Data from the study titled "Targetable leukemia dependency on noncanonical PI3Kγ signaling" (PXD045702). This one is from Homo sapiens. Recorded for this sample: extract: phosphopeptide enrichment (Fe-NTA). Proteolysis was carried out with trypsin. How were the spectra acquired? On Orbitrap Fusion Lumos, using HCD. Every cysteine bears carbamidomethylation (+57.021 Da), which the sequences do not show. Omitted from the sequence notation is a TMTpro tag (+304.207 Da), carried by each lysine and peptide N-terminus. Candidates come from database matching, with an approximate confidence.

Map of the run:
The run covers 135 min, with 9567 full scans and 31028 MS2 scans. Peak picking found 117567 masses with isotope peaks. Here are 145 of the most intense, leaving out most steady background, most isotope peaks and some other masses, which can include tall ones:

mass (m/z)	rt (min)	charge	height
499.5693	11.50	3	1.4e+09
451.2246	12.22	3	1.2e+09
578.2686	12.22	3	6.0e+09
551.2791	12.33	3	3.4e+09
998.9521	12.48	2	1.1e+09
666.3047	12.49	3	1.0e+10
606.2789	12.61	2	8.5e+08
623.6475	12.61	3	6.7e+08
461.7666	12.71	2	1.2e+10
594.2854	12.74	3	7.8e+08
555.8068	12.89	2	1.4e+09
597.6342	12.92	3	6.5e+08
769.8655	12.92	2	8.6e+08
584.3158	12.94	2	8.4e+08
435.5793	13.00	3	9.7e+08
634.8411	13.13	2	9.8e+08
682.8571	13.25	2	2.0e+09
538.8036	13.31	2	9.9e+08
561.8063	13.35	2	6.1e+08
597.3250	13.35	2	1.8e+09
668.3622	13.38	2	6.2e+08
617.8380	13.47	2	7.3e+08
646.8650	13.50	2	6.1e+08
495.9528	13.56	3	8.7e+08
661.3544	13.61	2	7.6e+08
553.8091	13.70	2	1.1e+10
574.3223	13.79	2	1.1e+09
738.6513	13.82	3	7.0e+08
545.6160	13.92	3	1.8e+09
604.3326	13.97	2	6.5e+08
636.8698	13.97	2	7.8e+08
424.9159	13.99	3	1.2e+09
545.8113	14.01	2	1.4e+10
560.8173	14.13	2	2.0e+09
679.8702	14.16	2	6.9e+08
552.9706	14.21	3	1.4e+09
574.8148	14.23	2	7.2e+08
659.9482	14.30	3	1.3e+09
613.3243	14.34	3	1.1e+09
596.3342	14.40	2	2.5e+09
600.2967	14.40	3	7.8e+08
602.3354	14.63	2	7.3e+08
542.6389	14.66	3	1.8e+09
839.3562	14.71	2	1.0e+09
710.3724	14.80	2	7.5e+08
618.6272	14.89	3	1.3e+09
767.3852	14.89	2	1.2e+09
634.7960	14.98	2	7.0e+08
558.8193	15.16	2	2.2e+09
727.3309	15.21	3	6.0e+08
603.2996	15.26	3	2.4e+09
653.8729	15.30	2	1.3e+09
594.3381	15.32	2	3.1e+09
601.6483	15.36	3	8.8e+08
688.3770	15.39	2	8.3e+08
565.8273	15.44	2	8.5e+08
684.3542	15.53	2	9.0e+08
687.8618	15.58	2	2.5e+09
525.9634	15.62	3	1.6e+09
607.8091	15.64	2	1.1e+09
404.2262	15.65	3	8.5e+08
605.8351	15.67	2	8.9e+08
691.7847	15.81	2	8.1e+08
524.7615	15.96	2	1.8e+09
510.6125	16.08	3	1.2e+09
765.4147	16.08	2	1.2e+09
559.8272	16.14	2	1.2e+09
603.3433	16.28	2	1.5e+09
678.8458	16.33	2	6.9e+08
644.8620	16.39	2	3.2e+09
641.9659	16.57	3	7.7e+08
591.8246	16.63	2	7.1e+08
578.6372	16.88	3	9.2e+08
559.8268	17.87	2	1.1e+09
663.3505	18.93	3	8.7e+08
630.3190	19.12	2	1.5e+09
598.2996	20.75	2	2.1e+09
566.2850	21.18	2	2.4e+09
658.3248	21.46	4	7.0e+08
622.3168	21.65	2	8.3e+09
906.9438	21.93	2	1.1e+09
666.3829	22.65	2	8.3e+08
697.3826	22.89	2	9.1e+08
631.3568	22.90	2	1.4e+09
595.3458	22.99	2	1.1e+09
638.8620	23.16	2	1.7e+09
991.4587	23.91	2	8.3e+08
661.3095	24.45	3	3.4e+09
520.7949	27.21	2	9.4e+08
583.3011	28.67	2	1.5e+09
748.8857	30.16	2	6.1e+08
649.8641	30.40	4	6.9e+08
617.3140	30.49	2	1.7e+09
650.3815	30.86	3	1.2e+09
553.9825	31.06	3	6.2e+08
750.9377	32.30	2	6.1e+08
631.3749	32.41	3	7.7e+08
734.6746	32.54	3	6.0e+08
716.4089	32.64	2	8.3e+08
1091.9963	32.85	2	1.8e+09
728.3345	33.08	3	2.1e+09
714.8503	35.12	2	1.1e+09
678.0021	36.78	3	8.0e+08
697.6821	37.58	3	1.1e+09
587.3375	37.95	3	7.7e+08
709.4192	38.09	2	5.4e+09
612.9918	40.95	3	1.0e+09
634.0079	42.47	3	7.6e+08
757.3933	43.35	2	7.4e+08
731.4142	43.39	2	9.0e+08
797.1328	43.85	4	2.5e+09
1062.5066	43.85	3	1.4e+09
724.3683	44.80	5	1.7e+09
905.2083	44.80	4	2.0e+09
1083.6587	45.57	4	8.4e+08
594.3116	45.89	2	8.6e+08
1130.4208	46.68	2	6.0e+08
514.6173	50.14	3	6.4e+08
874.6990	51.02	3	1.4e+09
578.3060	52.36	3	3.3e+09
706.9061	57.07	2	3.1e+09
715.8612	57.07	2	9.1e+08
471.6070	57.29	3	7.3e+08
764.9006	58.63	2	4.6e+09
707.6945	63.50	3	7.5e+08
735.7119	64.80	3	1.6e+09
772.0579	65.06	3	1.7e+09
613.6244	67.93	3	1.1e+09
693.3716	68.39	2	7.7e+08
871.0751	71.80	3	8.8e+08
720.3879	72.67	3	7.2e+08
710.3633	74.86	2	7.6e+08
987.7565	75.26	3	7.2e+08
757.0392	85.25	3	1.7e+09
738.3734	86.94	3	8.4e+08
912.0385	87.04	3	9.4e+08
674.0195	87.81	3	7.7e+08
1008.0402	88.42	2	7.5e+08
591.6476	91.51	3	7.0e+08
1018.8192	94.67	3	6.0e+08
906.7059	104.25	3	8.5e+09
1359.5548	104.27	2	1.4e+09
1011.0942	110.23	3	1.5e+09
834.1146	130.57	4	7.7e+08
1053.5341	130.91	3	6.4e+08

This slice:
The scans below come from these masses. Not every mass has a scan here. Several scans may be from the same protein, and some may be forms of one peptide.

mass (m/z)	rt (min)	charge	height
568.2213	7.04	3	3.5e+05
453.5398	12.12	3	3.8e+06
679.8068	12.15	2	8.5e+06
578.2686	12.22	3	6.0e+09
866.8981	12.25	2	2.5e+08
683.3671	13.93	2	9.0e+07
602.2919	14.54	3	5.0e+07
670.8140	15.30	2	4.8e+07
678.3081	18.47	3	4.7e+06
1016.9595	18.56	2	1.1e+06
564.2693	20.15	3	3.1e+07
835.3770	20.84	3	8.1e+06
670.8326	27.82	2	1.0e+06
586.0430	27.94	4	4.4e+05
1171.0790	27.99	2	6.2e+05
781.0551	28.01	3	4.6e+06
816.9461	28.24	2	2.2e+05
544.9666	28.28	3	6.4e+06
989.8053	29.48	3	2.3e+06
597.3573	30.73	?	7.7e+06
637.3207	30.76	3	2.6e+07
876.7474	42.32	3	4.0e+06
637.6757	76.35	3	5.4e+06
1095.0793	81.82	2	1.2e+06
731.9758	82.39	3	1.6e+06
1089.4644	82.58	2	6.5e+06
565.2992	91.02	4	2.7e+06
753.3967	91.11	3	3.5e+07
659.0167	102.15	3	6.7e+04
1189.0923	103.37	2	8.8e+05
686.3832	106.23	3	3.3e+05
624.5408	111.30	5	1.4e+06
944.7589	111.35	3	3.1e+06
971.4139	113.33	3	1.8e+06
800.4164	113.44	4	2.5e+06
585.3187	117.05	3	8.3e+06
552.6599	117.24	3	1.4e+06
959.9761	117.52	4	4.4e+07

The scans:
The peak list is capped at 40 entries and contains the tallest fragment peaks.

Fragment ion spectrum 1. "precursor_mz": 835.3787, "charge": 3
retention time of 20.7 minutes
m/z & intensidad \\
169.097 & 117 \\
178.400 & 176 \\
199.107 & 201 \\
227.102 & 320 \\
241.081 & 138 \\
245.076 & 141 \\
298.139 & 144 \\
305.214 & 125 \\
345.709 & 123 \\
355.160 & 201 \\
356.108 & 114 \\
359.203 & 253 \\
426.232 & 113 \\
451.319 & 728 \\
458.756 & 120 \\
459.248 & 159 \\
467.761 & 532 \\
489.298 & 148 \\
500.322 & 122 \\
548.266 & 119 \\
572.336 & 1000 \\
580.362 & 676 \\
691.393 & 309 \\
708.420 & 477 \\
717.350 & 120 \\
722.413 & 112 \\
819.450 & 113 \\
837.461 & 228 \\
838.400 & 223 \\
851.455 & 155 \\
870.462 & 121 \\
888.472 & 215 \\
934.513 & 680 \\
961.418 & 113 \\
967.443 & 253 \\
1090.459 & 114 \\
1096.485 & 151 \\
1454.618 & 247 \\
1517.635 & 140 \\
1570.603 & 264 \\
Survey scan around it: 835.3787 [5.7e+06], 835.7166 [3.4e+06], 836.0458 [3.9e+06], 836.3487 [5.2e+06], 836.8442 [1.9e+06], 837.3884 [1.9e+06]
What it could be:
- PST(ph)PAEEDEDDPEQEK, 95%
Fragment ions: y1 451.319, y2 580.362, y3 708.420, y4 837.461, y5 934.513, y5++ 467.761, b2 489.298, b5 838.400, b6 967.443, b7 1096.485, b11 1570.603, y3-NH3 691.393, y3-H2O++ 345.709, y4-H2O 819.450, y5-H2O++ 458.756, y5-NH3++ 459.248, b3-H3PO4 572.336, PA internal 169.097, PE-CO internal 199.107, PE internal 227.102, ED internal 245.076, PAE internal 298.139, PEQ internal 355.160, whole tag 305.214

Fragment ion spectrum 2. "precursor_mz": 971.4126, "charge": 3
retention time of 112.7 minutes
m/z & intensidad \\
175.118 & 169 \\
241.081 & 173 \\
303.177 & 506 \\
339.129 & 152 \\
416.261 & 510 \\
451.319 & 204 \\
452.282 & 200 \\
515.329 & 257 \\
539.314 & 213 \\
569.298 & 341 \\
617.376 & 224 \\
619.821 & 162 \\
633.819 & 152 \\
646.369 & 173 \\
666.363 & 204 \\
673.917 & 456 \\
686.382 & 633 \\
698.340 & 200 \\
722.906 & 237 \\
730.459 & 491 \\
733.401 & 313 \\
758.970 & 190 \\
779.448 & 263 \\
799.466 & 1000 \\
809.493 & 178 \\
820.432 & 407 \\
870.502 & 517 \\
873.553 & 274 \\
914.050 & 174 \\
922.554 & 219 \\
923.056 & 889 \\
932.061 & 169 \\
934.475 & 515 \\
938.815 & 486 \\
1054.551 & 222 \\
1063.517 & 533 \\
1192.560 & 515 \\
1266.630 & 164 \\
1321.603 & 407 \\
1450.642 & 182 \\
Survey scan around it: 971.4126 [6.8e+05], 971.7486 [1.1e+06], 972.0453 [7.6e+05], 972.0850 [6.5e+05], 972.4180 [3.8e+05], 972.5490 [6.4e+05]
What it could be:
- FSFLAS(ph)DT(ph)EEEEENSSMVLGAR, 99%
Fragment ions: y1 175.118, y3 303.177, y4 416.261, y5 515.329, y6 646.369, y7 733.401, y8 820.432, y9 934.475, y10 1063.517, y11 1192.560, y12 1321.603, y13 1450.642, b1 452.282, b2 539.314, b3 686.382, b4 799.466, b5 870.502, b7-H3PO4 1054.551

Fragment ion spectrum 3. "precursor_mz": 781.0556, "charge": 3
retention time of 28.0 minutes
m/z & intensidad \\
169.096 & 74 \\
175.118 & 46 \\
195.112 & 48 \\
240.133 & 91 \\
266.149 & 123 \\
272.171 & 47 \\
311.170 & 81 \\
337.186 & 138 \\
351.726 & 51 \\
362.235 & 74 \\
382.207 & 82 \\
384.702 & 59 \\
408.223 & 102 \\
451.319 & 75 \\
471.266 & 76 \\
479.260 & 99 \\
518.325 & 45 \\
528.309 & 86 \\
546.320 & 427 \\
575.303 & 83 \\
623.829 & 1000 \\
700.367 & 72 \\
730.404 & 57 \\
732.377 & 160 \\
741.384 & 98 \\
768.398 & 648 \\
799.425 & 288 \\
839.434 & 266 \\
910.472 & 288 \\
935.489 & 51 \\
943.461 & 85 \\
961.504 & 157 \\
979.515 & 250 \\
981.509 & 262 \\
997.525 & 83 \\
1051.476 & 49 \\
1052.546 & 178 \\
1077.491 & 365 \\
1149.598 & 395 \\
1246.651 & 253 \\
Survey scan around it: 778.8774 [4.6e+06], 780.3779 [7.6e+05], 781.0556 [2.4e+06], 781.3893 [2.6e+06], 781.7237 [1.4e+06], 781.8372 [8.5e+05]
What it could be:
- GPSPSS(ph)PTPPAAAAPAEQAPR, 95%
Fragment ions: y1 175.118, y2 272.171, y4 471.266, y7 768.398, y7++ 384.702, y8 839.434, y9 910.472, y10 981.509, y11 1052.546, y12 1149.598, y12++ 575.303, y13 1246.651, y13++ 623.829, b1 362.235, b3 546.320, b5 730.404, b3-H2O 528.309, b6-H3PO4 799.425, b8-H3PO4 997.525, b8-H2O 1077.491, a3 518.325, PA internal 169.096, PP internal 195.112, PAA internal 240.133, PPA internal 266.149, PAAA internal 311.170, PPAA internal 337.186, PAAAA internal 382.207, PPAAA internal 408.223, PPAAAA internal 479.260

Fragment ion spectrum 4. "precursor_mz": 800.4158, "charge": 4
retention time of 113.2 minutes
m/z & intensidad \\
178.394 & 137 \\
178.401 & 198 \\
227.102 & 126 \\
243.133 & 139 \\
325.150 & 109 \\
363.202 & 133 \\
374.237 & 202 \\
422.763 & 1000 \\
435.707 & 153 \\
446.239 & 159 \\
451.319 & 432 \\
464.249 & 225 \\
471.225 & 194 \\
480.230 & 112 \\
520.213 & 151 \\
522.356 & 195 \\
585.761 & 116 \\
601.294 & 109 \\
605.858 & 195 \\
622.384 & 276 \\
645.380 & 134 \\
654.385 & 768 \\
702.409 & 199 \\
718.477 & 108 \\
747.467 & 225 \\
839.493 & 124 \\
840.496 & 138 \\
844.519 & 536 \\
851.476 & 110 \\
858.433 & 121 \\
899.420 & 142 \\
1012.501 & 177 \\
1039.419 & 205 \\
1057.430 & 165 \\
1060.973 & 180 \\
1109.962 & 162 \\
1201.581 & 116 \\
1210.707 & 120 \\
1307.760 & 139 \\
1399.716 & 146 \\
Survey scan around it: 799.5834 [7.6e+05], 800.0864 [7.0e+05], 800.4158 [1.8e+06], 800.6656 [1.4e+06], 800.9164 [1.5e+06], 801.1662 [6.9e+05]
What it could be:
- T(ph)VS(ph)FSAIEVVPAPEPPPATPPQAK, 65%
- TVS(ph)FS(ph)AIEVVPAPEPPPATPPQAK, 20%
Same sequence; the site is what is uncertain.
Fragment ions for the leading candidate: y1 451.319, y2 522.356, y4 747.467, y4++ 374.237, y5 844.519, y5++ 422.763, y9 1210.707, y9++ 605.858, y10 1307.760, y10++ 654.385, y14++ 851.476, b6 1057.430, y10-H2O++ 645.380, b6-H2O 1039.419, b8-H3PO4 1201.581, b10-H3PO4 1399.716, PE internal 227.102, IE internal 243.133, PPPA internal 363.202, PPPAT internal 464.249

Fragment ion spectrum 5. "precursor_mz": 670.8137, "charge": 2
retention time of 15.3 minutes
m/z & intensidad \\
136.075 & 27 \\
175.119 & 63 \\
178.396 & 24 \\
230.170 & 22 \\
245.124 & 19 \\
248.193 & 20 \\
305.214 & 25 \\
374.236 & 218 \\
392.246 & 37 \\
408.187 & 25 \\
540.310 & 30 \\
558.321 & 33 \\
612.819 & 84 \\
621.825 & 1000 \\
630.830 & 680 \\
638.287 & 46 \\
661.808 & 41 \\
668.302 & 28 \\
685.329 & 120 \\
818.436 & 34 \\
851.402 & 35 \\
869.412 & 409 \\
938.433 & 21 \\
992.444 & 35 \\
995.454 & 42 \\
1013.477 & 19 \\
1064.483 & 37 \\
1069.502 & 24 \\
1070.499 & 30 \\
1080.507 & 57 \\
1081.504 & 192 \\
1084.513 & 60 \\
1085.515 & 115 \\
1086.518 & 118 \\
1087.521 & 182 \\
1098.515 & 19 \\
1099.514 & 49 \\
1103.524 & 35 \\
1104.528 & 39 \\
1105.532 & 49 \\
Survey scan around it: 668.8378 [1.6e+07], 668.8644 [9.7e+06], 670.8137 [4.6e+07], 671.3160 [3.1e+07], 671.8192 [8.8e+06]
What it could be:
- S(ph)PSPYYSR, 98%
Fragment ions: y1 175.119, y5 685.329, y7 869.412, y2-NH3 245.124, y3-NH3 408.187, y5-NH3 668.302, y7-H2O 851.402, b3-H3PO4 558.321, b3-H2O 638.287, b5-H3PO4 818.436, p-H3PO4++ 621.825, p-H2O++ 661.808, Imm-Y 136.075, whole tag 305.214

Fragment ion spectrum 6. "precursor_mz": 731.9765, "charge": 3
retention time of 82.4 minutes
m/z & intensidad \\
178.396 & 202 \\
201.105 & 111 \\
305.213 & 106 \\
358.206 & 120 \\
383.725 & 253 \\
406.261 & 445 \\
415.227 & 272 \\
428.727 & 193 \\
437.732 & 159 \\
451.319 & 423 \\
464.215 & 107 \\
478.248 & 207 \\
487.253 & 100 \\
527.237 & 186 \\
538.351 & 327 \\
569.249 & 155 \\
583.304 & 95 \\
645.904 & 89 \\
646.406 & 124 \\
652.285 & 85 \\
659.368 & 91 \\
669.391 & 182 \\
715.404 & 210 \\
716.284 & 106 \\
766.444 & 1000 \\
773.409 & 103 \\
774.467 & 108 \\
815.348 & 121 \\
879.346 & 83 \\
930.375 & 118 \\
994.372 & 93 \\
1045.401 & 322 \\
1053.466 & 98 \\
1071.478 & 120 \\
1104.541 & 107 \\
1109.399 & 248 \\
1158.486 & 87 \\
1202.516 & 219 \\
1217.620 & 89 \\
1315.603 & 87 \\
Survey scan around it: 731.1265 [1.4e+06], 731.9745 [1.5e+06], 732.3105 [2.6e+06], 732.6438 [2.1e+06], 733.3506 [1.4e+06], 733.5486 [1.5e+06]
What it could be:
- TPS(ph)SNTLDDYM(ox)SCFR, 45%
- TPSS(ph)NTLDDYM(ox)SCFR, 40%
- TPSSNT(ph)LDDYM(ox)SCFR, 10%
Same sequence; the site is what is uncertain.
Fragment ions for the leading candidate: y4 569.249, y5 716.284, y6 879.346, y7 994.372, y8 1109.399, b1 406.261, y5-CH4SO 652.285, y6-CH4SO 815.348, y7-CH4SO 930.375, y8-CH4SO 1045.401, y9-CH4SO 1158.486, b4-H3PO4 659.368, b5-H3PO4 773.409, whole tag 305.213

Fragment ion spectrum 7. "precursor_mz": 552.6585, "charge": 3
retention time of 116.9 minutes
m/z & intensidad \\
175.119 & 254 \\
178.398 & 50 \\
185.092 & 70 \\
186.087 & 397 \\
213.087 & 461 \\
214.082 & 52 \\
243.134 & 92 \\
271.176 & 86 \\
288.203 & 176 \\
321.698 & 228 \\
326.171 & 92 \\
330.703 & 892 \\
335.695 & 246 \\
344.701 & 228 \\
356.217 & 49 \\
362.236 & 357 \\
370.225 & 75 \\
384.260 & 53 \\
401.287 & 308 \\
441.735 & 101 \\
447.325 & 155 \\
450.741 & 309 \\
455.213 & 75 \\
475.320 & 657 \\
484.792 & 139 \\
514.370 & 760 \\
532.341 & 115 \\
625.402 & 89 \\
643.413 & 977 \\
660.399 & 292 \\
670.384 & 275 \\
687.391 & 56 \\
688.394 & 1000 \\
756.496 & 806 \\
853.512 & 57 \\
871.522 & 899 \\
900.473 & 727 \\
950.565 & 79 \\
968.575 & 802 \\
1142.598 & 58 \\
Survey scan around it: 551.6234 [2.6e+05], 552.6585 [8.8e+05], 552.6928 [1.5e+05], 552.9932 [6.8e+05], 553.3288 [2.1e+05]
What it could be:
- GLGS(-h2o)SPDLELLLR, 45%
- GLGSS(-h2o)PDLELLLR, 45%
Same sequence; the site is what is uncertain.
Fragment ions for the leading candidate: y1 175.119, y2 288.203, y3 401.287, y4 514.370, y5 643.413, y6 756.496, y7 871.522, y8 968.575, y8++ 484.792, b1 362.236, b2 475.320, b3 532.341, b5 688.394, b7 900.473, b9 1142.598, y2-NH3 271.176, y3-NH3 384.260, y5-H2O 625.402, y7-H2O 853.512, y8-H2O 950.565, b5-H2O 670.384, a2 447.325, a5 660.399, SP internal 185.092, PD internal 213.087, GS(-h2o)S internal 214.082, LE internal 243.134, PDL internal 326.171, LEL internal 356.217, PDLE internal 455.213

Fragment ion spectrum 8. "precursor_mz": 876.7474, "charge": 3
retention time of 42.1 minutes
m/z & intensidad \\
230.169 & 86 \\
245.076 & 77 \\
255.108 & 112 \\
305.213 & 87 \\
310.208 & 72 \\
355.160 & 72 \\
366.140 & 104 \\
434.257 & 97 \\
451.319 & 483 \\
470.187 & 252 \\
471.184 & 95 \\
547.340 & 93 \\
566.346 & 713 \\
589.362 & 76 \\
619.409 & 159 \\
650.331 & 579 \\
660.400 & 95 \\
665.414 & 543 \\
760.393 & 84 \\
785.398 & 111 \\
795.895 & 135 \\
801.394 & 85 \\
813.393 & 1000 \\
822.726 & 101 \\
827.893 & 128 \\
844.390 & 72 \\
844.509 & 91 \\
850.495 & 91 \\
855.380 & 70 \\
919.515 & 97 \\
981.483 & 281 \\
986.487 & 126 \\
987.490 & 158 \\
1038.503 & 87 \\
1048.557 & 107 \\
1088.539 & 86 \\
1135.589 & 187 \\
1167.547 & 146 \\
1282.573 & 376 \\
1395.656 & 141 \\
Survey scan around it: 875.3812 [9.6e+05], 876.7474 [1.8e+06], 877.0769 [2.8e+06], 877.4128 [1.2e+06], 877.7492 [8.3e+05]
What it could be:
- ETDYPAGEDLSES(ph)GQVDK, 95%
Fragment ions: y1 451.319, y2 566.346, y3 665.414, y5 850.495, b1 434.257, b3 650.331, b4 813.393, b6 981.483, b7 1038.503, b8 1167.547, b9 1282.573, b10 1395.656, y6-H3PO4 919.515, y7-H3PO4 1048.557, y8-H3PO4 1135.589, a4 785.398, ED internal 245.076, PAGE internal 355.160, PAGED internal 470.187, whole tag 305.213

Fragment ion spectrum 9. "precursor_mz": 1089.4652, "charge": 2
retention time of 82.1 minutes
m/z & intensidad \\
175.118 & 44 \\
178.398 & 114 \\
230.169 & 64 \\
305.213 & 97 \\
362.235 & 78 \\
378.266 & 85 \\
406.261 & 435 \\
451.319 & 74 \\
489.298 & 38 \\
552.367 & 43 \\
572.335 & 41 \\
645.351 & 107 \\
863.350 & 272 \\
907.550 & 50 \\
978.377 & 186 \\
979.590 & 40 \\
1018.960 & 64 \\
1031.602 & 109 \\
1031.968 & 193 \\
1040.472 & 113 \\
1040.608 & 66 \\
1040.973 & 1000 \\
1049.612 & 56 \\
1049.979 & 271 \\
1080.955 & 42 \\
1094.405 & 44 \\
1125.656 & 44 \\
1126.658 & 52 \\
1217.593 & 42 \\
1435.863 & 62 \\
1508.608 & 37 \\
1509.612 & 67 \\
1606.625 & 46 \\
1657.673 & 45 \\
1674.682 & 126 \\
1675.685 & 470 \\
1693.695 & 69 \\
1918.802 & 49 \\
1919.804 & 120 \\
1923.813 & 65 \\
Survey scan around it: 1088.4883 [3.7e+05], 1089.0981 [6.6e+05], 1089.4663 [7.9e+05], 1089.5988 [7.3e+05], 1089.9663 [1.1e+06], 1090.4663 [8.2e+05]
What it could be:
- TPS(ph)SNTLDDYMSCFR, 75%
- TPSS(ph)NTLDDYMSCFR, 10%
Same sequence; the site is what is uncertain.
Fragment ions for the leading candidate: y1 175.118, y6 863.350, y7 978.377, y12 1508.608, b1 406.261, y14-H3PO4 1674.682, b3-H3PO4 572.335, b9-H3PO4 1217.593, a1 378.266, p-H3PO4++ 1040.472, p-NH3++ 1080.955, whole tag 305.213, y12 13C 1509.612

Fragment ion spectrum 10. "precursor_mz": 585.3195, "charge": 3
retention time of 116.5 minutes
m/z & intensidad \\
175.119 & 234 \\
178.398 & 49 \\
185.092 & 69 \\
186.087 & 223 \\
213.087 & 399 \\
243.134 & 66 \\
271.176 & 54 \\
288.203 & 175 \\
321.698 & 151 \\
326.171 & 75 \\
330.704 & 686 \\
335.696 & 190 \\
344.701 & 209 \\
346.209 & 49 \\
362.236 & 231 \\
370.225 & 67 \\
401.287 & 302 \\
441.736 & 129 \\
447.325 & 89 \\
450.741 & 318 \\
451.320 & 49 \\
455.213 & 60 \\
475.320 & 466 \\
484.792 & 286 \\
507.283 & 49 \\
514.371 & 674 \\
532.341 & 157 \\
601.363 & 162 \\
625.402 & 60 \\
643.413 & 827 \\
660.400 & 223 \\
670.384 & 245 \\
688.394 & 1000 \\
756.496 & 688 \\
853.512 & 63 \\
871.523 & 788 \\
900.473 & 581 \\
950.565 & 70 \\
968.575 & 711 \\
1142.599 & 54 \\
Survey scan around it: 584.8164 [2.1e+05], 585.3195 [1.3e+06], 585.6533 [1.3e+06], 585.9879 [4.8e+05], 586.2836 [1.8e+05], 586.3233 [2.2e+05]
What it could be:
- GLGSS(ph)PDLELLLR, 65%
- GLGS(ph)SPDLELLLR, 35%
Same sequence; the site is what is uncertain.
Fragment ions for the leading candidate: y1 175.119, y2 288.203, y3 401.287, y4 514.371, y5 643.413, y6 756.496, y7 871.523, y8 968.575, y8++ 484.792, b1 362.236, b2 475.320, b3 532.341, y2-NH3 271.176, y5-H2O 625.402, y7-H2O 853.512, y8-H2O 950.565, b4-H2O 601.363, b5-H3PO4 688.394, b7-H3PO4 900.473, b9-H3PO4 1142.599, a2 447.325, PD-CO internal 185.092, PD internal 213.087, LE internal 243.134, PDL internal 326.171, PDLE internal 455.213

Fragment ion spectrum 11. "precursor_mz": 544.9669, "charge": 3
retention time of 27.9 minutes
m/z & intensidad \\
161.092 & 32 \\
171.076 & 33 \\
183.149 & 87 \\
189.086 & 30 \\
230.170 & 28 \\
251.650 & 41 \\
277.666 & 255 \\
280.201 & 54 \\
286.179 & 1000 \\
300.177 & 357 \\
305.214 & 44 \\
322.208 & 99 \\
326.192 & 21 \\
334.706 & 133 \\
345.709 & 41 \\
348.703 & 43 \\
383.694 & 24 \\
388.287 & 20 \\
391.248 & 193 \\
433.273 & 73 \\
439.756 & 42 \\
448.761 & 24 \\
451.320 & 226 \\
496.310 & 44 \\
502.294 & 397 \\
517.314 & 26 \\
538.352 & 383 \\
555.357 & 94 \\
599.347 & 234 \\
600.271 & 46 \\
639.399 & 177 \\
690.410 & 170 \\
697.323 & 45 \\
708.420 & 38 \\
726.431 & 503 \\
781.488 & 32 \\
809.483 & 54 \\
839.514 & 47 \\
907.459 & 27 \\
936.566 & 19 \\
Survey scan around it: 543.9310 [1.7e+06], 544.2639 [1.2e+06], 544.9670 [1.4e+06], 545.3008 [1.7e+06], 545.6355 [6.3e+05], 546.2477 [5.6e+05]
What it could be:
- QS(ph)PPISTSK, 99%
Fragment ions: y1 451.320, y2 538.352, y3 639.399, y4 726.431, y5 839.514, y6 936.566, y7++ 517.314, b1 433.273, b2 600.271, b3 697.323, b5 907.459, y4-H2O 708.420, b2-H3PO4 502.294, b3-H3PO4 599.347, b5-H3PO4 809.483, ST-CO internal 161.092, ST-H2O internal 171.076, ST internal 189.086, whole tag 305.214

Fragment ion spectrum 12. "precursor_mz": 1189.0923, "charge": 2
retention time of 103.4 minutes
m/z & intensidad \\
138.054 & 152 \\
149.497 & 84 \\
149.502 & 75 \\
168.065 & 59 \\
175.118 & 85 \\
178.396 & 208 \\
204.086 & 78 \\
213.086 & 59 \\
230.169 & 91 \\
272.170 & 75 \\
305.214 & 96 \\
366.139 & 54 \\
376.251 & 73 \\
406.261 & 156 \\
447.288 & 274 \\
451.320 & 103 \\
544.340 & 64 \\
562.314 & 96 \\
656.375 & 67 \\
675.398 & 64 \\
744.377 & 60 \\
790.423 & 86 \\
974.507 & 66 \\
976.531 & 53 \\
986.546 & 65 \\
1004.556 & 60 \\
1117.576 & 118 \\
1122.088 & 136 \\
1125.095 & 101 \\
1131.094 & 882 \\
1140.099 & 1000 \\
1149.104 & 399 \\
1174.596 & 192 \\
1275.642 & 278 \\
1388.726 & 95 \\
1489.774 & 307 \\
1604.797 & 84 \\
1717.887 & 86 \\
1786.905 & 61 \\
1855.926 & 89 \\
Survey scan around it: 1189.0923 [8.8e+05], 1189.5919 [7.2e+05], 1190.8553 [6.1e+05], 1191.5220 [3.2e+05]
What it could be:
- TSS(ph)LDTITGPYLTGQWPR, 85%
- TS(ph)SLDTITGPYLTGQWPR, 10%
Same sequence; the site is what is uncertain.
Fragment ions for the leading candidate: y1 175.118, y2 272.170, y6 744.377, y9 1117.576, y10 1174.596, y11 1275.642, y12 1388.726, y13 1489.774, y14 1604.797, y15 1717.887, b1 406.261, y16-H3PO4 1786.905, b3-H3PO4 562.314, b4-H3PO4 675.398, b5-H3PO4 790.423, b7-H3PO4 1004.556, p-H3PO4++ 1140.099, whole tag 305.214

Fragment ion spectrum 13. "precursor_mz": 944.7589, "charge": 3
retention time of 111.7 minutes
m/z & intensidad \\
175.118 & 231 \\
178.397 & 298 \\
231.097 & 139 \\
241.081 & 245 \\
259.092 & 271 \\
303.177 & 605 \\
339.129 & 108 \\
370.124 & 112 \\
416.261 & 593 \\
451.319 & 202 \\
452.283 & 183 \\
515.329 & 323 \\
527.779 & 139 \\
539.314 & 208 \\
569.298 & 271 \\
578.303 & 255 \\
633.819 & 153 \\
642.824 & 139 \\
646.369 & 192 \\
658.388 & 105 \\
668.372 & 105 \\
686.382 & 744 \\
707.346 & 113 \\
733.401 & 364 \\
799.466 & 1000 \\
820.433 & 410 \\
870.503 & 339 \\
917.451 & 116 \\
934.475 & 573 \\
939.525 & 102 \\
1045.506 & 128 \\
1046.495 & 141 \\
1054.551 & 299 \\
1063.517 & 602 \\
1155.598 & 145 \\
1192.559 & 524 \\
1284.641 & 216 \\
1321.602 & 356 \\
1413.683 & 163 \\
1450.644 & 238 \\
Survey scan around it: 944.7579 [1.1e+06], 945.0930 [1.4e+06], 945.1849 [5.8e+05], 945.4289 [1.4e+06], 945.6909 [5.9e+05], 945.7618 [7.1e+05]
Compared with scan 2, this peptide measures about 79.96 Da lighter. The peaks in common include that scan's y6, y7, y8, y9, y10, y11, y12 and y13.
What it could be:
- FSFLAS(ph)DTEEEEENSSMVLGAR, 98%
Fragment ions: y1 175.118, y3 303.177, y4 416.261, y5 515.329, y6 646.369, y7 733.401, y8 820.433, y9 934.475, y10 1063.517, y11 1192.559, y12 1321.602, y13 1450.644, b1 452.283, b2 539.314, b3 686.382, b4 799.466, b5 870.503, y9-NH3 917.451, y10-H2O 1045.506, y10-NH3 1046.495, b3-H2O 668.372, b6-H3PO4 939.525, b7-H3PO4 1054.551, b8-H3PO4 1155.598, b9-H3PO4 1284.641, b10-H3PO4 1413.683, a3 658.388, TE internal 231.097, EE-H2O internal 241.081, EE internal 259.092

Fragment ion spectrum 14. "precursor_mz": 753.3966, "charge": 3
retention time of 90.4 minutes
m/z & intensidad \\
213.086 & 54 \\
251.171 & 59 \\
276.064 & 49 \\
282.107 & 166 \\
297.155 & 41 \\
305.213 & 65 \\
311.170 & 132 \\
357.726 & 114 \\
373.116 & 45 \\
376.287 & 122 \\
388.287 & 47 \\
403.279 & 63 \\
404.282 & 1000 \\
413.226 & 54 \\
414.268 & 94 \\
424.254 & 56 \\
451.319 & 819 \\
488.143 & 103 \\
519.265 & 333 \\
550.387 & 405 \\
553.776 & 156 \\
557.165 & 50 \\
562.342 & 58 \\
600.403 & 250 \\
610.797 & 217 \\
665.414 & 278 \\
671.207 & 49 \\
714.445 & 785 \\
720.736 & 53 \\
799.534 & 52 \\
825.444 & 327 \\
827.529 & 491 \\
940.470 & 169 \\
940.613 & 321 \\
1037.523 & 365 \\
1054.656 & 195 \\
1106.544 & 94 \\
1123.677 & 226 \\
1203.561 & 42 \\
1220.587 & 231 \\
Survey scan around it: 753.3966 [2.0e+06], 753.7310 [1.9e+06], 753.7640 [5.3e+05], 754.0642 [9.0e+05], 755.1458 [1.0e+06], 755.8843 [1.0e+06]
What it could be:
- VPVNLLNS(ph)PDCDVK, 99%
Fragment ions: y1 451.319, y2 550.387, y3 665.414, y4 825.444, y4++ 413.226, y5 940.470, y6 1037.523, y6++ 519.265, b1 404.282, b3 600.403, b4 714.445, b5 827.529, b6 940.613, b7 1054.656, y7-H3PO4 1106.544, y7-H3PO4++ 553.776, y8-H3PO4 1220.587, y8-H3PO4++ 610.797, b8-H3PO4 1123.677, a1 376.287, a5 799.534, p-H3PO4+++ 720.736, PD internal 213.086, DC internal 276.064, PVN internal 311.170, PDC internal 373.116, PVNL internal 424.254, PDCD internal 488.143, whole tag 305.213

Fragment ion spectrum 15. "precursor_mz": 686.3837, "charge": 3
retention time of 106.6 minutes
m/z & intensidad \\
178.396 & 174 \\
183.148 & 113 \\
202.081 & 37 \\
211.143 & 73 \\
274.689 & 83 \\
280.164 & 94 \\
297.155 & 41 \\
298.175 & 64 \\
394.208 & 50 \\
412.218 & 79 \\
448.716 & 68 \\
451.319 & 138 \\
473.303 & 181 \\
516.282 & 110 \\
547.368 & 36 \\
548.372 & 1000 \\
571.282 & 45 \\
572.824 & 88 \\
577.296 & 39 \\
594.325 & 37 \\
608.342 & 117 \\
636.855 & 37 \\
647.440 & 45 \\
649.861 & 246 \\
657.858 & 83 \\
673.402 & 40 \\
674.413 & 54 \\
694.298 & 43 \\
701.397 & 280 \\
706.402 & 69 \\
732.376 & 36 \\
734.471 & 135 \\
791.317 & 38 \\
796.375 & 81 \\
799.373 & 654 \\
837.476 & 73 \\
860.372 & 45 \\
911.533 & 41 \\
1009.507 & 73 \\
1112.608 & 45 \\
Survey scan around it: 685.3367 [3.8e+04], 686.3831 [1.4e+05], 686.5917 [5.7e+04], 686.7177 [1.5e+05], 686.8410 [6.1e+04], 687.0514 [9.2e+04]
What it could be:
- S(ph)VPMPLSNISVPK, 99%
Fragment ions: y1 451.319, y2 548.372, y2++ 274.689, y3 647.440, y4 734.471, b2 571.282, b4 799.373, b6 1009.507, b2-H3PO4 473.303, b4-H3PO4 701.397, b6-H3PO4 911.533, b8-H3PO4 1112.608, PL-CO internal 183.148, SN internal 202.081, PL internal 211.143, PLS-H2O internal 280.164, PLS internal 298.175, PLSN internal 412.218

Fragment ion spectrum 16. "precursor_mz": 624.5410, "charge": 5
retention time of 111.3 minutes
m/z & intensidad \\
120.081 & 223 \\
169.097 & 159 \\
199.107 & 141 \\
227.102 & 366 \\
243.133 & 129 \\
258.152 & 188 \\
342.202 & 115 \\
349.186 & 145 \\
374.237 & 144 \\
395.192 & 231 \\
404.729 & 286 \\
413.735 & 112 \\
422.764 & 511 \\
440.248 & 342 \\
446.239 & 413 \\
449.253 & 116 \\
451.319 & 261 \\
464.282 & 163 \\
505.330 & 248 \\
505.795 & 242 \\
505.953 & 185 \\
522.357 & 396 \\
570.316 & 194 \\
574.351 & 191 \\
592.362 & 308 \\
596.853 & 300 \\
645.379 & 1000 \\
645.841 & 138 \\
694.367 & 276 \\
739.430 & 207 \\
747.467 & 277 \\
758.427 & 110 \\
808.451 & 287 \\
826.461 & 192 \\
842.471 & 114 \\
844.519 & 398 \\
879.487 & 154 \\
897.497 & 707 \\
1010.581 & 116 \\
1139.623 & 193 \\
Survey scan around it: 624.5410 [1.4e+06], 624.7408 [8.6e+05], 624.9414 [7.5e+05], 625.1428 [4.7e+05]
What it could be:
- TVSFSAIEVVPAPEPPPAT(ph)PPQAK, 99%
Fragment ions: y1 451.319, y2 522.357, y4 747.467, y4++ 374.237, y5 844.519, y5++ 422.764, y9++ 645.841, y10++ 694.367, b2 505.330, b3 592.362, b4 739.430, b5 826.461, b6 897.497, b7 1010.581, b8 1139.623, y6-H3PO4++ 464.282, y9-H3PO4++ 596.853, y10-H3PO4++ 645.379, y12-H3PO4++ 758.427, y14-H3PO4++ 842.471, b3-H2O 574.351, b5-H2O 808.451, b6-H2O 879.487, PA internal 169.097, PE-CO internal 199.107, PE internal 227.102, IE internal 243.133, IEV internal 342.202, PAPE internal 395.192, Imm-F 120.081

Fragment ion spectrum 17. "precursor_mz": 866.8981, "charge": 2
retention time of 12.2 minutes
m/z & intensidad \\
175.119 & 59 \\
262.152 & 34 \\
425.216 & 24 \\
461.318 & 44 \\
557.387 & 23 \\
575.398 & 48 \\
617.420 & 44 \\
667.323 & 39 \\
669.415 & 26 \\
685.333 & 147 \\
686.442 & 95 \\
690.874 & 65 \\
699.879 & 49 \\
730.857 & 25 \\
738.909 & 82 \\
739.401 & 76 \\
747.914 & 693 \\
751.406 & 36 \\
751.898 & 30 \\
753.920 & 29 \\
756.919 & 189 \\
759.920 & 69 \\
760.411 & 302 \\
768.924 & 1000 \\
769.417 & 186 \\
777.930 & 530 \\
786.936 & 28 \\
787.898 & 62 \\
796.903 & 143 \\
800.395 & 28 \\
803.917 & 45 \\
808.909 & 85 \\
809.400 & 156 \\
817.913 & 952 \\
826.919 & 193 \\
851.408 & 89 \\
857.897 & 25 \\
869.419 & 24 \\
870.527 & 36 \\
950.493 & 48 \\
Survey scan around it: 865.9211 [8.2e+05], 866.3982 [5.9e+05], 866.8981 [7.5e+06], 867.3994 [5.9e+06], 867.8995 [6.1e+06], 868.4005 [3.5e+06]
What it could be:
- RRS(ph)PS(ph)PYYSR, 99%
Fragment ions: y1 175.119, y2 262.152, y3 425.216, y5 685.333, b1 461.318, b2 617.420, y5-H2O 667.323, y7-H3PO4 851.408, b3-H3PO4 686.442, b5-H3PO4 950.493, b9-H3PO4++ 730.857, p-H3PO4++ 817.913, p-H2O++ 857.897

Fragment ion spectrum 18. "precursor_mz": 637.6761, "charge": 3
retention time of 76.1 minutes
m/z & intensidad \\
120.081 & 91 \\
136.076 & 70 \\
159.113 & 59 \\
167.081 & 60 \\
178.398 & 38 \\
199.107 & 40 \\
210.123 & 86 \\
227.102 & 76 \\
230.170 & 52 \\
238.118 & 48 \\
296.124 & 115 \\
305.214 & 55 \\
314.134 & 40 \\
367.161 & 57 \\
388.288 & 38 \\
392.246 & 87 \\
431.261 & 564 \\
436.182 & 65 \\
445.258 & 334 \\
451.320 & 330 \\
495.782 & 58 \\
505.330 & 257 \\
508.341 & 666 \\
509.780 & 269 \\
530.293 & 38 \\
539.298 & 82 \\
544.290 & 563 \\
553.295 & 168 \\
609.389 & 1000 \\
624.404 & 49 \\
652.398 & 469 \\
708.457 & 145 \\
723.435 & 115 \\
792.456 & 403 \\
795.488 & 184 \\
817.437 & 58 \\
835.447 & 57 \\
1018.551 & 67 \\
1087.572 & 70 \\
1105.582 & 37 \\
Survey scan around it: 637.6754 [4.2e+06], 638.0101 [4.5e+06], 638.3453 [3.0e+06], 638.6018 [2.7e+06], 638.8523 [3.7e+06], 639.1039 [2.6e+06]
What it could be:
- SIFAS(ph)PESVTGK, 99%
Fragment ions: y1 451.320, y2 508.341, y3 609.389, y4 708.457, y5 795.488, b1 392.246, b2 505.330, b3 652.398, b4 723.435, b5-H3PO4 792.456, b7-H3PO4 1018.551, b8-H3PO4 1105.582, a3 624.404, PE-CO internal 199.107, PE internal 227.102, PES-H2O internal 296.124, PES internal 314.134, Imm-F 120.081, whole tag 305.214

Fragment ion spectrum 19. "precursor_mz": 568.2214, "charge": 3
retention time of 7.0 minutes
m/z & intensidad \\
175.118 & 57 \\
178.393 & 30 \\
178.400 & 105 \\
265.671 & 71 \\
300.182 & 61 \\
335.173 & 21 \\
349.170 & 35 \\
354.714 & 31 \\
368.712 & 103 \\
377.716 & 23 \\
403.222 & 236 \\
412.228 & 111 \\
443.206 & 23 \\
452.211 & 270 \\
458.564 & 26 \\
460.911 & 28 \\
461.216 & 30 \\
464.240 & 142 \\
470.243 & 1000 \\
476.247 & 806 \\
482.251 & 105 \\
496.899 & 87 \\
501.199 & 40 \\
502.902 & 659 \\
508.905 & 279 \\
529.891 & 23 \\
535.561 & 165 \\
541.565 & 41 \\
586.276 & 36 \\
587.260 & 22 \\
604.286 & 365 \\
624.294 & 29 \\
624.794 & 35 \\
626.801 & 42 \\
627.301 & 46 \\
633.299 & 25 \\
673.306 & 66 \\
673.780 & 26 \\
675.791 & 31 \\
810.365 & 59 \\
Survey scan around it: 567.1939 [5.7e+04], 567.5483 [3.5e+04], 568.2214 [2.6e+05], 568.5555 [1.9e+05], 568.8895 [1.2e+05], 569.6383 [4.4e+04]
What it could be:
- S(ph)RS(ph)HS(ph)PMSNR, 99%
Fragment ions: y1 175.118, y5 604.286, y5-H2O 586.276, y5-NH3 587.260, y6-H3PO4 673.306, y7-H3PO4 810.365, b2-H3PO4++ 265.671, b3-H3PO4++ 349.170, b5-H3PO4++ 501.199, p-H3PO4+++ 535.561

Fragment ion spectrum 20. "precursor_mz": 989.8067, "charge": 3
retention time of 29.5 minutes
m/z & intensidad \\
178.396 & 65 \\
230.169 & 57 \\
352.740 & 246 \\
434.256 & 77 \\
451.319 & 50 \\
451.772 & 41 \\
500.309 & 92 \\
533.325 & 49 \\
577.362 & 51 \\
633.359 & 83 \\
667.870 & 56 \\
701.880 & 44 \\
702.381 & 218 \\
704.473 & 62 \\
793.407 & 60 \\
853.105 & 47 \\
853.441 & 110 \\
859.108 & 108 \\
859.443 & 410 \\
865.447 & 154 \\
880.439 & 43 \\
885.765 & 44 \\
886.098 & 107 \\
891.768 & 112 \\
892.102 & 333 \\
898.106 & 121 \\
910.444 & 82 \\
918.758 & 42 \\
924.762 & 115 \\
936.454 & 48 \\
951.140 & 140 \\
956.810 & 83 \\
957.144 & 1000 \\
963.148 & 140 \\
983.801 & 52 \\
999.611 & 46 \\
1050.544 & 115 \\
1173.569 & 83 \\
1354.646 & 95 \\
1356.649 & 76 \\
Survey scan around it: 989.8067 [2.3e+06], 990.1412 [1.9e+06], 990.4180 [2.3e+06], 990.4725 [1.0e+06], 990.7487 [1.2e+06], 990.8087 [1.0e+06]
What it could be:
- EVMESAVGNSSGSGQNEES(ph)PRK, 85%
Fragment ions: y1 451.319, y3 704.473, y3++ 352.740, b1 434.256, b2 533.325, b4 793.407, b5 880.439, b7 1050.544, y5-H3PO4++ 451.772, y15-H3PO4++ 910.444, p-H3PO4+++ 957.144, p-H2O+++ 983.801

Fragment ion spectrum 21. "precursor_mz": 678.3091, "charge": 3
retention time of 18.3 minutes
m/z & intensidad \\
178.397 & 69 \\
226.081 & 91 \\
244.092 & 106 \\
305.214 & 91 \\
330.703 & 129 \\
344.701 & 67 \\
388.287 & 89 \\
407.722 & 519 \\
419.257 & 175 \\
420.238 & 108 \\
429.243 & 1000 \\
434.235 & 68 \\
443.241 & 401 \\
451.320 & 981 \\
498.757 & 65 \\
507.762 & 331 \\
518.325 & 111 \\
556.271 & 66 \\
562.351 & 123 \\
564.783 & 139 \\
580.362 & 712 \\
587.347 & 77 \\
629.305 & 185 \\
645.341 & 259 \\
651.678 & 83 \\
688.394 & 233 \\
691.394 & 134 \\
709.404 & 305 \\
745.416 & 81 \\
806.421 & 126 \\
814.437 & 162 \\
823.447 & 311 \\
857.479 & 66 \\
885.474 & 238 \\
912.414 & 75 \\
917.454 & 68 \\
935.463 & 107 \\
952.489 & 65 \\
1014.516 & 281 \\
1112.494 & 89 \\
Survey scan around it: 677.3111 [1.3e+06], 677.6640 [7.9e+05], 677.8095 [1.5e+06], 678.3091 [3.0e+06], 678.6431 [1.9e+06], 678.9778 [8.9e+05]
What it could be:
- NVS(ph)TGS(ph)AENEEK, 90%
- NVST(ph)GS(ph)AENEEK, 10%
Same sequence; the site is what is uncertain.
Fragment ions for the leading candidate: y1 451.320, y2 580.362, y3 709.404, y4 823.447, y5 952.489, b1 419.257, b2 518.325, y2-H2O 562.351, y3-H2O 691.394, y4-NH3 806.421, y5-NH3 935.463, b3-H3PO4 587.347, b4-H3PO4 688.394, b5-H3PO4 745.416, b6-H3PO4 912.414, b8-H3PO4 1112.494, EN-H2O internal 226.081, EN internal 244.092, whole tag 305.214

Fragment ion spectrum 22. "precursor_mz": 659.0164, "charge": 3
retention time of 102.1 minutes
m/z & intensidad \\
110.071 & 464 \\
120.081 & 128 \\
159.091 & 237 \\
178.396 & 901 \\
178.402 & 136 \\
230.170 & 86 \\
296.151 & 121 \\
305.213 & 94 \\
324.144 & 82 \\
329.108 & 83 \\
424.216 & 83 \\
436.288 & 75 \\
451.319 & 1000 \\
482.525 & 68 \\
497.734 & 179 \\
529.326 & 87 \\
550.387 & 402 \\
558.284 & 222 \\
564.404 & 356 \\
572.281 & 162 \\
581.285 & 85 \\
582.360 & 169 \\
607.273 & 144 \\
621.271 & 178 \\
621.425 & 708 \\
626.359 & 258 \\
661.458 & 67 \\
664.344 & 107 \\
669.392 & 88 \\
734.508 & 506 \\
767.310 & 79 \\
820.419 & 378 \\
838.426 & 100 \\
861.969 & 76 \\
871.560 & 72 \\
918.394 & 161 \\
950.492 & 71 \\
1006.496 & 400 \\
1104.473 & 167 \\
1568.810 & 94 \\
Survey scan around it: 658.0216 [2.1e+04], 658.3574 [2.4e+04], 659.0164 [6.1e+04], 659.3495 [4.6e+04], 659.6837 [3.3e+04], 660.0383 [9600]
What it could be:
- MS(ph)LSDWHLAVK, 50%
- MSLS(ph)DWHLAVK, 50%
Same sequence; the site is what is uncertain.
Fragment ions for the leading candidate: y1 451.319, y2 550.387, y3 621.425, y4 734.508, y5 871.560, y5++ 436.288, y6++ 529.326, b5 918.394, b6 1104.473, b7++ 621.271, b5-H3PO4 820.419, b6-H3PO4 1006.496, b7-H3PO4++ 572.281, b9-H3PO4++ 664.344, p-H3PO4+++ 626.359, WH-CO internal 296.151, WH internal 324.144, Imm-H 110.071, Imm-W 159.091, whole tag 305.213

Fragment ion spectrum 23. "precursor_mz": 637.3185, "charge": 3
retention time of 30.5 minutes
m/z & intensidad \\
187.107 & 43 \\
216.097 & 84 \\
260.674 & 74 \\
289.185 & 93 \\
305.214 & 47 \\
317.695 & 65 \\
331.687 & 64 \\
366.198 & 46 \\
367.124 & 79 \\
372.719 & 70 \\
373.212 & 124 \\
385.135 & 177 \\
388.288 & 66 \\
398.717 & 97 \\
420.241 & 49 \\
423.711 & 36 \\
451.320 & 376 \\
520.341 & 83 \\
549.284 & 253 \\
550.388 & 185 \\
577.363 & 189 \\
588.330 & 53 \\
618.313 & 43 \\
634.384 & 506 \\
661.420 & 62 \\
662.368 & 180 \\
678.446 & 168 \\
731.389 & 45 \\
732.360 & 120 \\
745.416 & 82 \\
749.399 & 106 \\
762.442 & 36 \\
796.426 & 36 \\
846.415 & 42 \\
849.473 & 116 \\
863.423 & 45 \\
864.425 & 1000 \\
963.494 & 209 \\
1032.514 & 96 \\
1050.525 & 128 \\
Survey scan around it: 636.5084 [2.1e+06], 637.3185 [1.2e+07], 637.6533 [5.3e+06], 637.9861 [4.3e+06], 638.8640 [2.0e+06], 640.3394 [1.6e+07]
What it could be:
- DELSDVSQGGS(ph)K, 99%
Fragment ions: y1 451.320, y2 618.313, y4 732.360, b1 420.241, b2 549.284, b3 662.368, b4 749.399, b5 864.425, b6 963.494, b7 1050.525, y2-H3PO4 520.341, y2-H3PO4++ 260.674, y3-H3PO4 577.363, y3-H3PO4++ 289.185, y4-H3PO4++ 317.695, y5-H3PO4 762.442, y6-H3PO4 849.473, b4-H2O 731.389, b5-H2O 846.415, b7-H2O 1032.514, VS internal 187.107, SQ internal 216.097, whole tag 305.214

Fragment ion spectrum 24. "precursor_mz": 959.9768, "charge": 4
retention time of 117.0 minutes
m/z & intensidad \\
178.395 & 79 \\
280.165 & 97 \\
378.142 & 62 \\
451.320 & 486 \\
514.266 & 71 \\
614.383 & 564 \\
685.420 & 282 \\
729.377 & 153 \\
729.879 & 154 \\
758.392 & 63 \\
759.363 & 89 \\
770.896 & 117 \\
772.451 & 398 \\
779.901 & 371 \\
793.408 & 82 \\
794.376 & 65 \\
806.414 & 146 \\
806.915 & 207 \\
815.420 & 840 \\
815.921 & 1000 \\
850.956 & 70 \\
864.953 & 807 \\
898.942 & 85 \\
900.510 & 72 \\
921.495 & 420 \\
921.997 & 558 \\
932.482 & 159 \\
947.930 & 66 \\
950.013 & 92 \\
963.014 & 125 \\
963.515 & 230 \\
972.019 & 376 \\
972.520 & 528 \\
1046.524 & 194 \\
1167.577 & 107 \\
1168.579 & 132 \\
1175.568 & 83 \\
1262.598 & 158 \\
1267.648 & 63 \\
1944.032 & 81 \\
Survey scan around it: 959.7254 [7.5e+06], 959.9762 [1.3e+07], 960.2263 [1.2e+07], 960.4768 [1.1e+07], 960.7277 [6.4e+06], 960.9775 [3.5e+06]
What it could be:
- RPEFFTFGGNTAVLTPLS(ph)PSASENCSAYK, 90%
- RPEFFTFGGNTAVLTPLSPS(ph)ASENCSAYK, 5%
Same sequence; the site is what is uncertain.
Fragment ions for the leading candidate: y1 451.320, y2 614.383, y3 685.420, y4 772.451, y5 932.482, y6 1046.524, y7 1175.568, y8 1262.598, y11++ 759.363, y14++ 947.930, b10++ 729.377, b11++ 779.901, b12++ 815.420, b13++ 864.953, b14++ 921.495, b15++ 972.019, y14-H3PO4++ 898.942, b11-H2O++ 770.896, b12-H2O++ 806.414, b15-H2O++ 963.014, b15-NH3++ 963.515, PLS(ph) internal 378.142, b10++ 13C 729.879, b12-H2O++ 13C 806.915, b12++ 13C 815.921, b14++ 13C 921.997, b15++ 13C 972.520

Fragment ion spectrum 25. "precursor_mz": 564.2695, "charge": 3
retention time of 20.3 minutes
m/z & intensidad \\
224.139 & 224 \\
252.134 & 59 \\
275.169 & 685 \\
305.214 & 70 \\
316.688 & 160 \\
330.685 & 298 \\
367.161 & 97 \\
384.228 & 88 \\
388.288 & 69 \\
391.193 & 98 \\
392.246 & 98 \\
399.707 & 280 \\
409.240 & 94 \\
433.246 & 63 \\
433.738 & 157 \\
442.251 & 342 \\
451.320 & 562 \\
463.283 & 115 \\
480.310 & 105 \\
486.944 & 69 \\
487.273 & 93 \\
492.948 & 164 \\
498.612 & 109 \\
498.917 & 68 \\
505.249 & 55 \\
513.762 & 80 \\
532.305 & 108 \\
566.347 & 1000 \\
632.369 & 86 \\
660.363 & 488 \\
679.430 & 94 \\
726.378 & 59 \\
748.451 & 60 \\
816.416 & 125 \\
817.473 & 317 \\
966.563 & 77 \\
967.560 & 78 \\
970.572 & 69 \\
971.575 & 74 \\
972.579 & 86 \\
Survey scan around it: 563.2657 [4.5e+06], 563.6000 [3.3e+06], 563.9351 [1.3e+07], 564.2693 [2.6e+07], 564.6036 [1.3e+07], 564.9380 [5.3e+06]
What it could be:
- SAS(ph)QSS(ph)LDK, 75%
- SAS(ph)QS(ph)SLDK, 25%
Same sequence; the site is what is uncertain.
Fragment ions for the leading candidate: y1 451.320, y2 566.347, y3 679.430, b1 392.246, b2 463.283, y4-H3PO4 748.451, b3-H3PO4 532.305, b4-H3PO4 660.363, whole tag 305.214

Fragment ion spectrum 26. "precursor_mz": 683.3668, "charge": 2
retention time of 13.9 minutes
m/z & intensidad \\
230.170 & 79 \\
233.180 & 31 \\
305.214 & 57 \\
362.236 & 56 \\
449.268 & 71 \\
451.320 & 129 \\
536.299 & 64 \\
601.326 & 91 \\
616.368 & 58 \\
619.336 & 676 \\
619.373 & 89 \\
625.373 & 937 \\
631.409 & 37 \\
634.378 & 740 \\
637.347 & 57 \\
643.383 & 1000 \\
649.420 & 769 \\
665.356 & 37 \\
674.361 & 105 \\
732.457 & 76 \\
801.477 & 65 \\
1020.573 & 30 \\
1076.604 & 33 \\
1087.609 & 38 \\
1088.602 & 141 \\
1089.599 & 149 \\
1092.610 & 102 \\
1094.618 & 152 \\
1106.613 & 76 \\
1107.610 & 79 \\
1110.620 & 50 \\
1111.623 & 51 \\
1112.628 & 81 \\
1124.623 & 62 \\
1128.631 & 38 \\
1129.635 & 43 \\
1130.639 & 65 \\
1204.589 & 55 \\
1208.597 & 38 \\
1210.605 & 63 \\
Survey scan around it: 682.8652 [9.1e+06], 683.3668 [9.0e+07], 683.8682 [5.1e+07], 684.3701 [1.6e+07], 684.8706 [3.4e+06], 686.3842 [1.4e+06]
What it could be:
- GSST(ph)PTK, 98%
Fragment ions: y1 451.320, y3 649.420, b1 362.236, b2 449.268, b3 536.299, y3-H2O 631.409, y4-H3PO4 732.457, b4-H3PO4 619.336, p-H3PO4++ 634.378, p-H2O++ 674.361, whole tag 305.214

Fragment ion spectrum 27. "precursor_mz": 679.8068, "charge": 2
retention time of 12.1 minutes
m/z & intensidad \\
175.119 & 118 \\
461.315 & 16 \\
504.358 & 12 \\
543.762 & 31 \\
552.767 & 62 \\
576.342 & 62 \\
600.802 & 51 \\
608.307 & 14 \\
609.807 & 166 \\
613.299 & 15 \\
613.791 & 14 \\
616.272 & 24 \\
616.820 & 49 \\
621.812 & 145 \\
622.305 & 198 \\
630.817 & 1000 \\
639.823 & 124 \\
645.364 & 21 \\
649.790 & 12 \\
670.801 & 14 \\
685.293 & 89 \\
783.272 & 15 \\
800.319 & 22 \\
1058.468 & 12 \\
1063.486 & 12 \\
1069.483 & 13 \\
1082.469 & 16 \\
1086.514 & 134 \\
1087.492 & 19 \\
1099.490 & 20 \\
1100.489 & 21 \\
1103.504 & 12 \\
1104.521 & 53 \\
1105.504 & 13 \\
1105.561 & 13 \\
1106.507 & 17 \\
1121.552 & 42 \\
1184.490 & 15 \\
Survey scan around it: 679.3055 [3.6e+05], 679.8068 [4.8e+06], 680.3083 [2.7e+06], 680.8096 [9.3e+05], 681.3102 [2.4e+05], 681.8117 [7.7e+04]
What it could be:
- RDS(ph)YYDR, 99%
Fragment ions: y1 175.119, y4 616.272, y5 783.272, b1 461.315, b2 576.342, b6 1184.490, y5-H3PO4 685.293, y6-H3PO4 800.319, b3-H3PO4 645.364, b6-H3PO4 1086.514, b6-H3PO4++ 543.762, p-H3PO4++ 630.817, p-H2O++ 670.801

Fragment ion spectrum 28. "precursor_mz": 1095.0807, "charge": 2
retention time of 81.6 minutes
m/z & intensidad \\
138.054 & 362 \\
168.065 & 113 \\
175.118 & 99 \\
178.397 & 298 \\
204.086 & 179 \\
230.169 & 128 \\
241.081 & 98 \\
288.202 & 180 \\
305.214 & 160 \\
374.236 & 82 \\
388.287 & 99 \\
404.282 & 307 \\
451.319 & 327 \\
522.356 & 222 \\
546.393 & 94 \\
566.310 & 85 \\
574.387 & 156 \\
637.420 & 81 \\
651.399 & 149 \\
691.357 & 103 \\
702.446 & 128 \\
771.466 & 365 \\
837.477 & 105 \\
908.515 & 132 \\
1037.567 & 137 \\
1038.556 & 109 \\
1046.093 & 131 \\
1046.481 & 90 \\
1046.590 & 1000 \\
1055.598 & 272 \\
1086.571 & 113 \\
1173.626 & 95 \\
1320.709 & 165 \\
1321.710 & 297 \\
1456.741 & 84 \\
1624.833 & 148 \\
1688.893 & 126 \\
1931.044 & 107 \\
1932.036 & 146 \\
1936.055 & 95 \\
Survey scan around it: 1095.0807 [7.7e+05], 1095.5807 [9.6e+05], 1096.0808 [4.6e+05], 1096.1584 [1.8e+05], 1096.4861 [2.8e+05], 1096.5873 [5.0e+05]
What it could be:
- VGLQS(ph)PSVEAWEAK, 99%
Fragment ions: y1 451.319, y2 522.356, y3 651.399, y4 837.477, y5 908.515, y6 1037.567, y9 1320.709, b1 404.282, b3 574.387, b4 702.446, b5-H3PO4 771.466, a3 546.393, p-H3PO4++ 1046.093, p-NH3++ 1086.571, whole tag 305.214

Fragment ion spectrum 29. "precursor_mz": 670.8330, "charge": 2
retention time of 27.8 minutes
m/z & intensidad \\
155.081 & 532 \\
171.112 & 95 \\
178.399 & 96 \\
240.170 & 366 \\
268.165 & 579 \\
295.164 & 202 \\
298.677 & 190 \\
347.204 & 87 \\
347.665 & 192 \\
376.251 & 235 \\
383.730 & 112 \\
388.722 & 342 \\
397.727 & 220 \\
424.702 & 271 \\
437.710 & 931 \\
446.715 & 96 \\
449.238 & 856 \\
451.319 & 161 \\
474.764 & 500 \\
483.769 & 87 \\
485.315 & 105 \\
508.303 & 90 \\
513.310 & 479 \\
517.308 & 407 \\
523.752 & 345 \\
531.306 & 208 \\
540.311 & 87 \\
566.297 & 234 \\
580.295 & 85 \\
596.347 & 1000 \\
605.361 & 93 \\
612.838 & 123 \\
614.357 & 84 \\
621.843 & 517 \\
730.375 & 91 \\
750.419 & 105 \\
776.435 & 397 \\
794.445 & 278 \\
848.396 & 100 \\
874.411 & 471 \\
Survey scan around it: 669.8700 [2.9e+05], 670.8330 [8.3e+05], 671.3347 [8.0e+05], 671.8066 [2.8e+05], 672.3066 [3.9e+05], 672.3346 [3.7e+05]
What it could be:
- AHT(ph)PTPGIY, 95%
Fragment ions: y2 295.164, y4 449.238, b1 376.251, b2 513.310, b5++ 446.715, b7++ 523.752, b8++ 580.295, y7-H3PO4 730.375, b3-H3PO4 596.347, b4-H3PO4++ 347.204, b5-H3PO4 794.445, b5-H2O 874.411, b5-H3PO4++ 397.727, b5-H2O++ 437.710, b7-H3PO4++ 474.764, b8-H3PO4++ 531.306, a2 485.315, p-H3PO4++ 621.843, PG internal 155.081, GI internal 171.112, PGI internal 268.165

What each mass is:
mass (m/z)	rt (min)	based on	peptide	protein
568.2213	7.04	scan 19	S(ph)RS(ph)HS(ph)PMSNR	TRA2A
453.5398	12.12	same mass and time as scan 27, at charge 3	RDS(ph)YYDR	TRA2A
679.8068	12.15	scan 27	RDS(ph)YYDR	TRA2A
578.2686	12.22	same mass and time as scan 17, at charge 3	RRS(ph)PS(ph)PYYSR	TRA2A (or a close relative)
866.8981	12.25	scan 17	RRS(ph)PS(ph)PYYSR	TRA2A (or a close relative)
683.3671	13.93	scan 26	GSST(ph)PTK	SPAG9
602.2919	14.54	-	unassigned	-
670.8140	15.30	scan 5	S(ph)PSPYYSR	TRA2A (or a close relative)
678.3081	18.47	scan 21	NVS(ph)TGS(ph)AENEEK (site uncertain)	SPAG9
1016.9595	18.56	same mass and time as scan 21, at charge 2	NVS(ph)TGS(ph)AENEEK (site uncertain)	SPAG9
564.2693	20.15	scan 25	SAS(ph)QSS(ph)LDK (site uncertain)	SPAG9
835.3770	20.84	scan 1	PST(ph)PAEEDEDDPEQEK	SETD1A
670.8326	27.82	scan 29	AHT(ph)PTPGIY	TRA2A
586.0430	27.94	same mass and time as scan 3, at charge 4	GPSPSS(ph)PTPPAAAAPAEQAPR	GLCCI1
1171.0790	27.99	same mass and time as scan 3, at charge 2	GPSPSS(ph)PTPPAAAAPAEQAPR	GLCCI1
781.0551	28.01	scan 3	GPSPSS(ph)PTPPAAAAPAEQAPR	GLCCI1
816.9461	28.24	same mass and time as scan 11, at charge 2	QS(ph)PPISTSK	TTK
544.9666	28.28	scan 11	QS(ph)PPISTSK	TTK
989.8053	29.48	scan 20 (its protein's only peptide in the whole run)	EVMESAVGNSSGSGQNEES(ph)PRK	FBXO28 (rests on one peptide)
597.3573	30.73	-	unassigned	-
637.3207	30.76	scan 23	DELSDVSQGGS(ph)K	SPAG9
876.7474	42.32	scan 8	ETDYPAGEDLSES(ph)GQVDK	SPAG9
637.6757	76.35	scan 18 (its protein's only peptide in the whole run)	SIFAS(ph)PESVTGK	SMNDC1 (rests on one peptide)
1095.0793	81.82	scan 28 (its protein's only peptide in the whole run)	VGLQS(ph)PSVEAWEAK	CUL9 (rests on one peptide)
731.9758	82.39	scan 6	TPS(ph)SNTLDDYM(ox)SCFR (site uncertain)	TTK
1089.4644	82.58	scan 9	TPS(ph)SNTLDDYMSCFR (site uncertain)	TTK
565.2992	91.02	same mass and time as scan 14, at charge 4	VPVNLLNS(ph)PDCDVK	TTK
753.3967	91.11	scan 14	VPVNLLNS(ph)PDCDVK	TTK
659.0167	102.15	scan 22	MS(ph)LSDWHLAVK (site uncertain)	UBL7
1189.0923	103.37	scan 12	TSS(ph)LDTITGPYLTGQWPR (site uncertain)	GLCCI1
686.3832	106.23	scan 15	S(ph)VPMPLSNISVPK	GLCCI1
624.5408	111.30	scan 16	TVSFSAIEVVPAPEPPPAT(ph)PPQAK	SETD1A
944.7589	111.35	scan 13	FSFLAS(ph)DTEEEEENSSMVLGAR	SETD1A
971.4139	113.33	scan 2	FSFLAS(ph)DT(ph)EEEEENSSMVLGAR	SETD1A
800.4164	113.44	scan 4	T(ph)VS(ph)FSAIEVVPAPEPPPATPPQAK (site uncertain)	SETD1A
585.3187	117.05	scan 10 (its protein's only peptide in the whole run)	GLGSS(ph)PDLELLLR (site uncertain)	SLC35C2 (rests on one peptide)
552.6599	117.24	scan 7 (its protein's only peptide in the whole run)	GLGS(-h2o)SPDLELLLR (site uncertain)	SLC35C2 (rests on one peptide)
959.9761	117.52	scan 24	RPEFFTFGGNTAVLTPLS(ph)PSASENCSAYK (site uncertain)	TRAPPC8

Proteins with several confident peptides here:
- Scans 1, 2, 4, 13 and 16: 3 peptides of Histone-lysine N-methyltransferase SETD1A (SETD1A, O15047). These scans cover residues 503-524, 914-929 and 1167-1190 of its 1707 residues.
- Scans 3, 12 and 15: 3 peptides of Glucocorticoid-induced transcript 1 protein (GLCCI1, Q86VQ1). These scans cover residues 103-123, 170-187 and 277-289 of its 547 residues.
- Scans 5, 17, 19, 27 and 29: 5 peptides of Transformer-2 protein homolog alpha (TRA2A, Q13595). These scans cover residues 96-105, 200-208, 234-240 and 258-267 of its 282 residues. 2 of the peptides could also come from a close relative.
- Scans 6, 9, 11 and 14: 3 peptides of Dual specificity protein kinase TTK (TTK, P33981). These scans cover residues 274-287, 435-443 and 453-467 of its 857 residues.
- Scans 8, 21, 23, 25 and 26: 5 peptides of C-Jun-amino-terminal kinase-interacting protein 4 (SPAG9, O60271). These scans cover residues 262-273, 327-338, 362-368, 728-736 and 803-820 of its 1321 residues.